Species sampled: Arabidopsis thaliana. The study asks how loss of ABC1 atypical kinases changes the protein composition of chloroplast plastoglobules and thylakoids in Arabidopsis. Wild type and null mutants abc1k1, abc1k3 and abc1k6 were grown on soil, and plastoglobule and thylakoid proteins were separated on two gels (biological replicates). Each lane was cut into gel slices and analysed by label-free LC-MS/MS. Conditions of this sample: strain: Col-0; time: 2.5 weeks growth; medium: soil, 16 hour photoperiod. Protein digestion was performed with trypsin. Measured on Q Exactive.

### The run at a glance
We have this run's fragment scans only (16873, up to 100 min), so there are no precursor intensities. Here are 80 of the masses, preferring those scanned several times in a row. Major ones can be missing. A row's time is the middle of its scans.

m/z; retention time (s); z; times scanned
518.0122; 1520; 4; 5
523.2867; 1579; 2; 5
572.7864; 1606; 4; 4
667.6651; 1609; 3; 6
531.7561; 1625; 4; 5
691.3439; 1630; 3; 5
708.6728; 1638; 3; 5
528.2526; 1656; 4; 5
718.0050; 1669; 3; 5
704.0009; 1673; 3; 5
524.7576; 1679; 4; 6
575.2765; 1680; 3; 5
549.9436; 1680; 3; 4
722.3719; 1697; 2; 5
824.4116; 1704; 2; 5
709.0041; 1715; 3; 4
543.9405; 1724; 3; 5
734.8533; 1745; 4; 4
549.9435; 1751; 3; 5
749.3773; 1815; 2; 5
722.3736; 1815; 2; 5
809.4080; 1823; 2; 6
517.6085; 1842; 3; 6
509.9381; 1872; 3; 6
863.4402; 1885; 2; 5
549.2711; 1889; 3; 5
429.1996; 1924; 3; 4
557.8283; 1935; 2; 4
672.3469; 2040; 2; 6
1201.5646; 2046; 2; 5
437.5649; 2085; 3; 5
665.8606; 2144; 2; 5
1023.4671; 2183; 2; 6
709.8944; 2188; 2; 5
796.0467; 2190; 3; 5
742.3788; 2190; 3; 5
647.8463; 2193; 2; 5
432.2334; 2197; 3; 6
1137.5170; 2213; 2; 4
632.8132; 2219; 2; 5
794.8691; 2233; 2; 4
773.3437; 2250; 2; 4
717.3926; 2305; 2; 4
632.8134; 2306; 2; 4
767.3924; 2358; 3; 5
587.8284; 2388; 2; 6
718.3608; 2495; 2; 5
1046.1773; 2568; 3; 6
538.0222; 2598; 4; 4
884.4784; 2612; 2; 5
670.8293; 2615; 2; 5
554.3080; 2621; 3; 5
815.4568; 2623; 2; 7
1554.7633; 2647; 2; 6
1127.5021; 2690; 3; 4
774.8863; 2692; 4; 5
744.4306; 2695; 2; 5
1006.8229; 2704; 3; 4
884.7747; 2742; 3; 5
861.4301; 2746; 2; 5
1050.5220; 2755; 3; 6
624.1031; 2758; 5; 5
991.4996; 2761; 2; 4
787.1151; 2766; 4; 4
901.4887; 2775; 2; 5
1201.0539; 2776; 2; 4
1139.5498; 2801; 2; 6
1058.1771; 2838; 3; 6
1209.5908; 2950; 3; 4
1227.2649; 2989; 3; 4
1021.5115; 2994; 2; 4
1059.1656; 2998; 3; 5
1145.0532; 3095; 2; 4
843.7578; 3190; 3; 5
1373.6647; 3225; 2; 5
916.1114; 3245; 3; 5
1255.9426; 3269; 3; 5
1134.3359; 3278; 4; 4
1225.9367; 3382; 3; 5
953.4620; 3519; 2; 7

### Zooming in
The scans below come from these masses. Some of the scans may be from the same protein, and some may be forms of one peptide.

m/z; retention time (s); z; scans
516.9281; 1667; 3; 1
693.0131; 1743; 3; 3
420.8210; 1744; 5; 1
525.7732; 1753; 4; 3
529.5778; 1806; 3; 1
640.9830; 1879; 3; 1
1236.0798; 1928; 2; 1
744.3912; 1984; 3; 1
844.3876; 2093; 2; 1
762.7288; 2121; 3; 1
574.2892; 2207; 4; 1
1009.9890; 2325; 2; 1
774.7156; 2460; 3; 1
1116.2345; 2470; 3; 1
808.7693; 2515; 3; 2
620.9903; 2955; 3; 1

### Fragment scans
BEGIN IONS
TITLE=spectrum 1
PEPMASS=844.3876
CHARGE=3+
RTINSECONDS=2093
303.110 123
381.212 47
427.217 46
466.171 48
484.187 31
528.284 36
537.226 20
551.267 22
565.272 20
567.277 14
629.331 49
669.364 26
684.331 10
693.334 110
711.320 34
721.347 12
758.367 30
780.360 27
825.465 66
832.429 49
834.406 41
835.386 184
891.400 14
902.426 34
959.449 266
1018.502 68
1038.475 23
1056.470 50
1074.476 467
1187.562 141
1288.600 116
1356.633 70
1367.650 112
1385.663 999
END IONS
Peak annotations:
- 381.212: y3 +SFK
- 528.284: y4 +F
- 629.331: y5 +T
- 758.367: y6 +E
- 902.426: y8 +GS
- 959.449: y9 +G
- 1074.476: y10 +D
- 1187.562: y11 +I
- 1288.600: y12 +T
- 1385.663: y13 +P
- 693.334: y13(2+)
- 1056.470: y10-H2O
- 1367.650: y13-H2O
- 684.331: y13-H2O(2+)
- 835.386: b17-NH3(2+)
- 427.217: internal PTID
Assignment: EVKGTGTANQC(cam)PTIDGGSETFSFK (0.90)

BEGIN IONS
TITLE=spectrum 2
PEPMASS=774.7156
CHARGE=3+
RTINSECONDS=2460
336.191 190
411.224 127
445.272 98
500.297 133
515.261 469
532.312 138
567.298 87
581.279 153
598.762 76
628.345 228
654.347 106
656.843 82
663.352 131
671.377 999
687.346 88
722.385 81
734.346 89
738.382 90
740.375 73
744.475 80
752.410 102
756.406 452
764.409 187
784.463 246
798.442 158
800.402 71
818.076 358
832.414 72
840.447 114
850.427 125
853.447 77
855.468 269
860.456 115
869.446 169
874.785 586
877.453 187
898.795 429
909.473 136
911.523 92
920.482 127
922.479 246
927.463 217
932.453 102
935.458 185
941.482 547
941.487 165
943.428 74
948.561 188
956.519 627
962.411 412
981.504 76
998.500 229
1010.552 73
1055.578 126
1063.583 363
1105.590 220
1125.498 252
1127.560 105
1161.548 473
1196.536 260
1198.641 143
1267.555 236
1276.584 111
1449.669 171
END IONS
Peak annotations: -
Assignment: no peptide assigned

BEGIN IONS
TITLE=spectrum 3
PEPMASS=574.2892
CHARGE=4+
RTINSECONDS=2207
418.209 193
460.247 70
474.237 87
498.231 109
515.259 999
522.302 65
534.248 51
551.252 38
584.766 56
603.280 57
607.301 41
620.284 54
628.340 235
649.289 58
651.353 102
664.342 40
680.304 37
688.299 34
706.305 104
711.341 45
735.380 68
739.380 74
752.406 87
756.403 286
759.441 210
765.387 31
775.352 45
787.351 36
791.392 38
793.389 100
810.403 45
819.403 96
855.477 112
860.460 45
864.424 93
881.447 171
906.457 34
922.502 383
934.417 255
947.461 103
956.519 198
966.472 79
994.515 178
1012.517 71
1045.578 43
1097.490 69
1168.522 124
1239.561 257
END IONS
Peak annotations:
- 418.209: y4
- 515.259: y5 +P
- 628.340: y6 +L
- 756.403: y7 +Q
- 855.477: y8 +V
- 956.519: y9 +T
- 534.248: b4
- 649.289: b5 +D
- 706.305: b6 +G
- 819.403: b7 +I
- 934.417: b8 +D
- 1097.490: b9 +Y
- 1168.522: b10 +A
- 584.766: b10(2+)
- 1239.561: b11 +A
- 620.284: b11(2+)
- 498.231: y5-NH3
- 739.380: y7-NH3
- 688.299: b6-H2O
- 711.341: b13-H2O(2+)
- 881.447: b16-H2O(2+)
- 791.392: a7
- 765.387: precursor(3+)
Assignment: FKEEDGIDYAAVTVQLPGGER (0.99)

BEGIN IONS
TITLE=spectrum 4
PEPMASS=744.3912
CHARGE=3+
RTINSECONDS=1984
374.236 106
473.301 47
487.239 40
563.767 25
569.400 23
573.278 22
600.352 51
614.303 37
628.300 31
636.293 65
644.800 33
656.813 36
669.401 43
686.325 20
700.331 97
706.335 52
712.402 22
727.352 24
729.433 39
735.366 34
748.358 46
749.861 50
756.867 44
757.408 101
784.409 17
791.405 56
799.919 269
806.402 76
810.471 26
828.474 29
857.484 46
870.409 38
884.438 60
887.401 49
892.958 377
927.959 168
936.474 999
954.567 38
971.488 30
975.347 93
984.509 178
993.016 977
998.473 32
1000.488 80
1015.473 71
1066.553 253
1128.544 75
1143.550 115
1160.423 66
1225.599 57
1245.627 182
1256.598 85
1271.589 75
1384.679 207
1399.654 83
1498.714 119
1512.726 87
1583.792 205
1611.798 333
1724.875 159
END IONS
Peak annotations:
- 374.236: y3 +INK
- 473.301: y4 +V
- 729.433: y6 +QQ
- 857.484: y7 +Q
- 799.919: y14(2+)
- 892.958: y15(2+) +W
- 936.474: y16(2+) +S
- 993.016: y17(2+) +L
- 1066.553: y18(2+) +F
- 712.402: y6-NH3
- 791.405: y14-NH3(2+)
- 884.438: y15-NH3(2+)
- 927.959: y16-NH3(2+)
- 984.509: y17-NH3(2+)
- 487.239: internal SWGR
Assignment: VFLSWGRPSSEQQQQVINK (0.99)

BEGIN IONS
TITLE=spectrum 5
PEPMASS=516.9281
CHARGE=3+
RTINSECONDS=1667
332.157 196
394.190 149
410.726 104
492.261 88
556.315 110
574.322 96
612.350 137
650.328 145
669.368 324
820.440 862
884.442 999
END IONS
Peak annotations:
- 650.328: y5
- 394.190: y6(2+) +H
- 884.442: y7 +P
- 492.261: y8(2+) +V
- 820.440: y7-CH4SO
Assignment: YAAM(ox)LVPHQM(ox)SLR (0.90)

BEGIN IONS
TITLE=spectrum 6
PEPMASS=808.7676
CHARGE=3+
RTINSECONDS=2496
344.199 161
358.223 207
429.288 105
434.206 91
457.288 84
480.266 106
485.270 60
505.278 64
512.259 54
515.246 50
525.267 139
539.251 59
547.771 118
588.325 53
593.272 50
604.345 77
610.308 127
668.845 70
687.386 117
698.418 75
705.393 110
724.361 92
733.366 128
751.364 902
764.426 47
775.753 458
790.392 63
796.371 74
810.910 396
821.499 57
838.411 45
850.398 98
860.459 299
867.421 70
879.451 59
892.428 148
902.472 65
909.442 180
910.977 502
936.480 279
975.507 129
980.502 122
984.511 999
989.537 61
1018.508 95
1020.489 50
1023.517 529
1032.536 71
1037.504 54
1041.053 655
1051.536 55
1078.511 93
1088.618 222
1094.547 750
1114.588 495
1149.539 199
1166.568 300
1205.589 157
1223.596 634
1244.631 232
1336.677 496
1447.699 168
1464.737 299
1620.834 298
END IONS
Peak annotations:
- 525.267: y5
- 751.364: y7 +PE
- 1051.536: y10 +SGR
- 1620.834: y15
- 810.910: y15(2+)
- 860.459: y16(2+) +V
- 910.977: y17(2+) +T
- 984.511: y18(2+) +F
- 1041.053: y19(2+) +L
- 1114.588: y20(2+) +F
- 344.199: b3 +VPF
- 457.288: b4 +L
- 604.345: b5 +F
- 705.393: b6 +T
- 687.386: b12(2+)
- 902.472: y17-NH3(2+)
- 975.507: y18-H2O(2+)
- 1032.536: y19-NH3(2+)
- 429.288: a4
- 505.278: internal PFLF
Assignment: VPFLFTVKQLEASGRPESFSGK (0.90)

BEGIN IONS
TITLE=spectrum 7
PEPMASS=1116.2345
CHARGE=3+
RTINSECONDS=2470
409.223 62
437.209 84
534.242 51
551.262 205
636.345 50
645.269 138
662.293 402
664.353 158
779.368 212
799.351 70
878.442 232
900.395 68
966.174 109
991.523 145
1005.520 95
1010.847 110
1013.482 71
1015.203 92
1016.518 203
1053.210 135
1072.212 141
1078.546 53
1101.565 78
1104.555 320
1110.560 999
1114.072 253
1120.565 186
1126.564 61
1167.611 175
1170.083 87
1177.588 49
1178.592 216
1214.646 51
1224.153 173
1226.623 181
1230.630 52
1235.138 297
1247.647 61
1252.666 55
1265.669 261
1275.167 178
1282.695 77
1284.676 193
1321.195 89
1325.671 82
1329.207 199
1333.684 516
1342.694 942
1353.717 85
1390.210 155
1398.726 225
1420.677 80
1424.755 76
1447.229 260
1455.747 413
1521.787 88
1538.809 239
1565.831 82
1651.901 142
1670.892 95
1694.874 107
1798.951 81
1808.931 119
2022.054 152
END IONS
Peak annotations: -
Assignment: no peptide assigned

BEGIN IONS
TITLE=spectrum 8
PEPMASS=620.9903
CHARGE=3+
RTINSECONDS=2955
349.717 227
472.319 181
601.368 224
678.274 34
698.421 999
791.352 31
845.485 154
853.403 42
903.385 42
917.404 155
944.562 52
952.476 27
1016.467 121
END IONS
Peak annotations: -
Assignment: unknown

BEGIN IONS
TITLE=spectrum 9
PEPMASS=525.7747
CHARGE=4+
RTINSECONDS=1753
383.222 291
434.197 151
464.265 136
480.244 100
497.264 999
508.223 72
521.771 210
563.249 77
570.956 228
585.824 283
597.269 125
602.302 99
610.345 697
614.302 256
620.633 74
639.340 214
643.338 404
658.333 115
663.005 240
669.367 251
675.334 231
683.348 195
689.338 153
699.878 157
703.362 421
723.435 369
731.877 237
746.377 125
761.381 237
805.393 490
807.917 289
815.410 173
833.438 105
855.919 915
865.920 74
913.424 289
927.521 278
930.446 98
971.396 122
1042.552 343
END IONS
Peak annotations:
- 383.222: y3 +HAR
- 497.264: y4 +N
- 610.345: y5 +I
- 723.435: y6 +L
- 927.521: y8 +GF
- 464.265: y8(2+)
- 1042.552: y9 +D
- 521.771: y9(2+)
- 585.824: y10(2+) +K
- 643.338: y11(2+) +D
- 699.878: y12(2+) +I
- 807.917: y14(2+) +SE
- 663.005: y17(3+) +KED
- 815.410: b7
- 930.446: b8 +D
- 689.338: b12(2+)
- 913.424: b8-NH3
Assignment: LKEDSEIDKDGFLINHAR (0.99)

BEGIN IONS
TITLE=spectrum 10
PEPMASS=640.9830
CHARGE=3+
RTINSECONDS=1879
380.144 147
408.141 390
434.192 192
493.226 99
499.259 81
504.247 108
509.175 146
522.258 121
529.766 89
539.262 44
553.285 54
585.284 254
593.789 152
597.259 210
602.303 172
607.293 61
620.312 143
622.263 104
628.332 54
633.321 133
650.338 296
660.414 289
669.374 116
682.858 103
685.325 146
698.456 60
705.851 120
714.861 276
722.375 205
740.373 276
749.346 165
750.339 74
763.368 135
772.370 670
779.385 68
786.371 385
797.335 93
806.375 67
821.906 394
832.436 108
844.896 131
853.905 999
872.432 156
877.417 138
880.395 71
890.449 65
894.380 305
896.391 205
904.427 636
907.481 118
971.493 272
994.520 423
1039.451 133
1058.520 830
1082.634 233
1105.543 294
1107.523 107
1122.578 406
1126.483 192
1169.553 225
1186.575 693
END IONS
Peak annotations:
- 522.258: y4
- 685.325: y5 +Y
- 786.371: y6 +T
- 971.493: y7 +K(cam)
- 1058.520: y8 +S
- 529.766: y8(2+)
- 1186.575: y9 +Q
- 593.789: y9(2+)
- 650.338: y10(2+) +I
- 714.861: y11(2+) +E
- 772.370: y12(2+) +D
- 853.905: y13(2+) +Y
- 904.427: y14(2+) +T
- 493.226: b4
- 622.263: b5 +E
- 504.247: y4-H2O
- 722.375: y6-CH4SO
- 994.520: y8-CH4SO
- 1122.578: y9-CH4SO
- 1169.553: y9-NH3
- 585.284: y9-NH3(2+)
- 682.858: y11-CH4SO(2+)
- 705.851: y11-H2O(2+)
- 740.373: y12-CH4SO(2+)
- 763.368: y12-H2O(2+)
- 821.906: y13-CH4SO(2+)
- 844.896: y13-H2O(2+)
- 872.432: y14-CH4SO(2+)
- 380.144: internal TYD
- 408.141: internal YDE
Assignment: LTYDEIQSK(cam)TYM(ox)EVK (0.90)

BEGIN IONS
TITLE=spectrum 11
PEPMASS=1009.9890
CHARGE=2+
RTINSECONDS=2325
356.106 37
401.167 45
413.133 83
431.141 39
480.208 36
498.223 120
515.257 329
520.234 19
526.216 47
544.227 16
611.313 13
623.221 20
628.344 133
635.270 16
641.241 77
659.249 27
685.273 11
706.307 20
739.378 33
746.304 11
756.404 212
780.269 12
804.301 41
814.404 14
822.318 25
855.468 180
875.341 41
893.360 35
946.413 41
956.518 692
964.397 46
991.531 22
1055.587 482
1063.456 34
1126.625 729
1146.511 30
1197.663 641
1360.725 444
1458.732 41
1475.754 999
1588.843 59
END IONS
Compared with scan 3, this peptide measures about 275.16 Da lighter. The peaks in common include scan 3's y5, y6, y7, y8 and y9. Moved by the same mass: scan 3's b6 to 431.141 (b4 here), b7 to 544.227 (b5 here), b8 to 659.249 (b6 here), b9 to 822.318 (b7 here), b10 to 893.360 (b8 here).
Peak annotations:
- 515.257: y5
- 628.344: y6 +L
- 756.404: y7 +Q
- 855.468: y8 +V
- 956.518: y9 +T
- 1055.587: y10 +V
- 1126.625: y11 +A
- 1197.663: y12 +A
- 1360.725: y13 +Y
- 1475.754: y14 +D
- 1588.843: y15 +I
- 431.141: b4
- 544.227: b5 +I
- 659.249: b6 +D
- 822.318: b7 +Y
- 893.360: b8 +A
- 964.397: b9 +A
- 1063.456: b10 +V
- 611.313: y6-NH3
- 739.378: y7-NH3
- 1458.732: y14-NH3
- 356.106: b3-H2O
- 413.133: b4-H2O
- 526.216: b5-H2O
- 641.241: b6-H2O
- 804.301: b7-H2O
- 875.341: b8-H2O
- 1146.511: b11-H2O
- 401.167: internal DGID
Assignment: EEDGIDYAAVTVQLPGGER (0.99)

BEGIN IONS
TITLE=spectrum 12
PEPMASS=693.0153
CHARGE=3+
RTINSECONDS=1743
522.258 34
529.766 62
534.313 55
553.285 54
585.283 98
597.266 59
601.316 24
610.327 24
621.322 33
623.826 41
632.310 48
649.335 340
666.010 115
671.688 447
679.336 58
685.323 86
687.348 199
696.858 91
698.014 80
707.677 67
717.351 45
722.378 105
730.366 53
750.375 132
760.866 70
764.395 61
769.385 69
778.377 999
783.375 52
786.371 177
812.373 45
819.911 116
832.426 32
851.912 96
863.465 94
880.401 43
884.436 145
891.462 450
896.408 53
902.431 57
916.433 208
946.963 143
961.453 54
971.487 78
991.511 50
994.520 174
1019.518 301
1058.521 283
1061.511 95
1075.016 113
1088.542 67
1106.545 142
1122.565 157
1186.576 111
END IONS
Against scan 10, this peptide measures about 156.10 Da heavier. Shared peaks include that scan's y4, y5, y6, y7, y8, y8(2+) and y9. Moved by the same mass: scan 10's b4 to 649.335 (b5 here), b5 to 778.377 (b6 here).
Peak annotations:
- 522.258: y4
- 685.323: y5 +Y
- 786.371: y6 +T
- 971.487: y7 +K(cam)
- 1058.521: y8 +S
- 529.766: y8(2+)
- 1186.576: y9 +Q
- 534.313: b4
- 649.335: b5 +D
- 778.377: b6 +E
- 891.462: b7 +I
- 1019.518: b8 +Q
- 1106.545: b9 +S
- 696.858: b11(2+) +K(cam)T
- 851.912: b13(2+) +YM(ox)
- 916.433: b14(2+) +E
- 621.322: y5-CH4SO
- 722.378: y6-CH4SO
- 994.520: y8-CH4SO
- 585.283: y9-NH3(2+)
- 632.310: b5-NH3
- 1088.542: b9-H2O
- 769.385: b12-H2O(2+)
- 750.375: a6
- 863.465: a7
- 687.348: precursor-NH3(3+)
Assignment: RLTYDEIQSK(cam)TYM(ox)EVK (0.90)

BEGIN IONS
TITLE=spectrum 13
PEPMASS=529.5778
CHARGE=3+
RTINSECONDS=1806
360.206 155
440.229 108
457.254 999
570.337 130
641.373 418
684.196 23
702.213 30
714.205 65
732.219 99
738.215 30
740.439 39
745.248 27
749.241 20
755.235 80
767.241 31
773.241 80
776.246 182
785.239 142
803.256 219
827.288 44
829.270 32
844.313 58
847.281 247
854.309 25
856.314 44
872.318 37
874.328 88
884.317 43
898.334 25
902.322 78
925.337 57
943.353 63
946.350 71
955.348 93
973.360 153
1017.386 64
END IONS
Peak annotations:
- 457.254: y5
- 570.337: y6 +L
- 641.373: y7 +A
- 740.439: y8 +V
- 776.246: b8
- 847.281: b9 +A
- 946.350: b10 +V
- 1017.386: b11 +A
- 440.229: y5-NH3
- 829.270: b9-H2O
Assignment: GGSTGYDNAVALPAGGR + an aluminium ion in place of three protons (+23.958 Da) (site open) (0.40)

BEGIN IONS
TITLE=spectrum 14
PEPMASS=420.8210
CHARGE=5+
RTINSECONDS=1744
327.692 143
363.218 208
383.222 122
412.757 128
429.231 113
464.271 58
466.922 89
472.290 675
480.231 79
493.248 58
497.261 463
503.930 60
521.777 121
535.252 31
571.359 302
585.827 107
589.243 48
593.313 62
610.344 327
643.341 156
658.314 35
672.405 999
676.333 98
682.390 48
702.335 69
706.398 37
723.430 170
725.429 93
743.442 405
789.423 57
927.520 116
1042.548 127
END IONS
Same neutral mass as scan 9, at another charge and at about the same time. Shared peaks include scan 9's y5, y6, y8, y8(2+), y9, y9(2+), y10(2+) and y11(2+).
Peak annotations:
- 383.222: y3 +HAR
- 497.261: y4 +N
- 610.344: y5 +I
- 723.430: y6 +L
- 927.520: y8 +GF
- 464.271: y8(2+)
- 1042.548: y9 +D
- 521.777: y9(2+)
- 585.827: y10(2+) +K
- 643.341: y11(2+) +D
- 429.231: y11(3+)
- 466.922: y12(3+) +I
- 702.335: b6
- 480.231: y4-NH3
- 593.313: y5-NH3
- 706.398: y6-NH3
Assignment: LKEDSEIDKDGFLINHAR (0.99)

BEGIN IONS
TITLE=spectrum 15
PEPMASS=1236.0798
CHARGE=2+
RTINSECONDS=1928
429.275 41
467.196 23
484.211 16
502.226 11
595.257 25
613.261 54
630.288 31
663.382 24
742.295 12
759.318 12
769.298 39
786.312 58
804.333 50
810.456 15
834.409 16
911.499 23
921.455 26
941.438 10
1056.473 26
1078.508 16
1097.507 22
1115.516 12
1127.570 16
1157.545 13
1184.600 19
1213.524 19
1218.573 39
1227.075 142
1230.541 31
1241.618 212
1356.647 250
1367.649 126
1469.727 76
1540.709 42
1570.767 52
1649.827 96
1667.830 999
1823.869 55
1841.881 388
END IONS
Peak annotations:
- 429.275: y4
- 663.382: y6 +SF
- 810.456: y7 +F
- 911.499: y8 +T
- 1127.570: y10 +SE
- 1184.600: y11 +G
- 1241.618: y12 +G
- 1356.647: y13 +D
- 1469.727: y14 +I
- 1570.767: y15 +T
- 1667.830: y16 +P
- 834.409: y16(2+)
- 1841.881: y17 +C(pam)
- 921.455: y17(2+)
- 502.226: b6
- 630.288: b7 +Q
- 804.333: b8 +C(pam)
- 1115.516: b11 +PTI
- 1230.541: b12 +D
- 1649.827: y16-H2O
- 1823.869: y17-H2O
- 484.211: b6-H2O
- 613.261: b7-NH3
- 786.312: b8-H2O
- 1097.507: b11-H2O
- 1213.524: b12-NH3
- 1227.075: precursor-H2O(2+)
Assignment: GTGTANQC(pam)PTIDGGSETFSFKPGK (0.90)

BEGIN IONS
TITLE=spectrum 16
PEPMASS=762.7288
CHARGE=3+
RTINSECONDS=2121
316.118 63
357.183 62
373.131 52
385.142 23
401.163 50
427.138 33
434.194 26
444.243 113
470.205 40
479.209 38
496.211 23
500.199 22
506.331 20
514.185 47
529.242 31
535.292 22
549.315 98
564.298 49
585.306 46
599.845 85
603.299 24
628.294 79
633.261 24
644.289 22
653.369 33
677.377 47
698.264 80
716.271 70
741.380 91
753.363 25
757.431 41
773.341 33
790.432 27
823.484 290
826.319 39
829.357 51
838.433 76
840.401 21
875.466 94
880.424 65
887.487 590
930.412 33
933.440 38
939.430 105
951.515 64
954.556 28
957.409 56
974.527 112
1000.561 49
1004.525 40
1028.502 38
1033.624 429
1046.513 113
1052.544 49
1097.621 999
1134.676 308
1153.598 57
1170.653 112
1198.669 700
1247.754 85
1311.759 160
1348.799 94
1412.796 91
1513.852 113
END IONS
Peak annotations:
- 506.331: y4
- 653.369: y5 +M(ox)
- 790.432: y6 +H
- 887.487: y7 +P
- 444.243: y7(2+)
- 1000.561: y8 +L
- 1097.621: y9 +P
- 549.315: y9(2+)
- 1198.669: y10 +T
- 599.845: y10(2+)
- 1311.759: y11 +I
- 1412.796: y12 +T
- 1513.852: y13 +T
- 757.431: y13(2+)
- 357.183: b3 +IQD
- 644.289: b6 +EAS
- 773.341: b7 +E
- 823.484: y7-CH4SO
- 1033.624: y9-CH4SO
- 1134.676: y10-CH4SO
- 1247.754: y11-CH4SO
- 1348.799: y12-CH4SO
- 957.409: b9-H2O
- 316.118: internal DEA
- 628.294: internal PHM(ox)FV
- 741.380: internal PHM(ox)FVI
Assignment: IQDEASETTITPLPHM(ox)FVIK (0.99)

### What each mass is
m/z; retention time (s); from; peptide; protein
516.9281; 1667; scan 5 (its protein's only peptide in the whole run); YAAM(ox)LVPHQM(ox)SLR; CRR6 (rests on one peptide)
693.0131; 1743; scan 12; RLTYDEIQSK(cam)TYM(ox)EVK; PSBO1 (or a close relative)
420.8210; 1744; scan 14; LKEDSEIDKDGFLINHAR; At2g17695
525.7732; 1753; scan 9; LKEDSEIDKDGFLINHAR; At2g17695
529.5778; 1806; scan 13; GGSTGYDNAVALPAGGR and an aluminium ion in place of three protons (+23.958 Da), position not fixed by the fragments (only a guess); PSBO1 (or a close relative), if the peptide is right
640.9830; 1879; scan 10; LTYDEIQSK(cam)TYM(ox)EVK; PSBO1 (or a close relative)
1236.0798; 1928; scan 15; GTGTANQC(pam)PTIDGGSETFSFKPGK; PSBO1
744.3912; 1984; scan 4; VFLSWGRPSSEQQQQVINK; At2g17695
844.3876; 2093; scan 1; EVKGTGTANQC(cam)PTIDGGSETFSFK; PSBO1 (or a close relative)
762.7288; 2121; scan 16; IQDEASETTITPLPHM(ox)FVIK; SDH2-1
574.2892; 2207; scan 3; FKEEDGIDYAAVTVQLPGGER; PSBO1 (or a close relative)
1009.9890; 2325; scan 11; EEDGIDYAAVTVQLPGGER; PSBO1 (or a close relative)
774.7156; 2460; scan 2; unknown; -
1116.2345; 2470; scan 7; unknown; -
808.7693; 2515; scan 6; VPFLFTVKQLEASGRPESFSGK; a variant or close relative of PSBO1
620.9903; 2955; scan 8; unknown; -

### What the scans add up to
- Scans 1, 3, 6, 10, 11, 12 and 15: 7 peptides of Oxygen-evolving enhancer protein 1-1, chloroplastic (PSBO1, P23321) or of its close relatives. Scan 13 may belong here too.
- Scans 4, 9 and 14: 2 peptides of UPF0548 protein At2g17695 (At2g17695, Q8GXB1). These scans cover residues 2-20 and 41-58 of its 205 residues.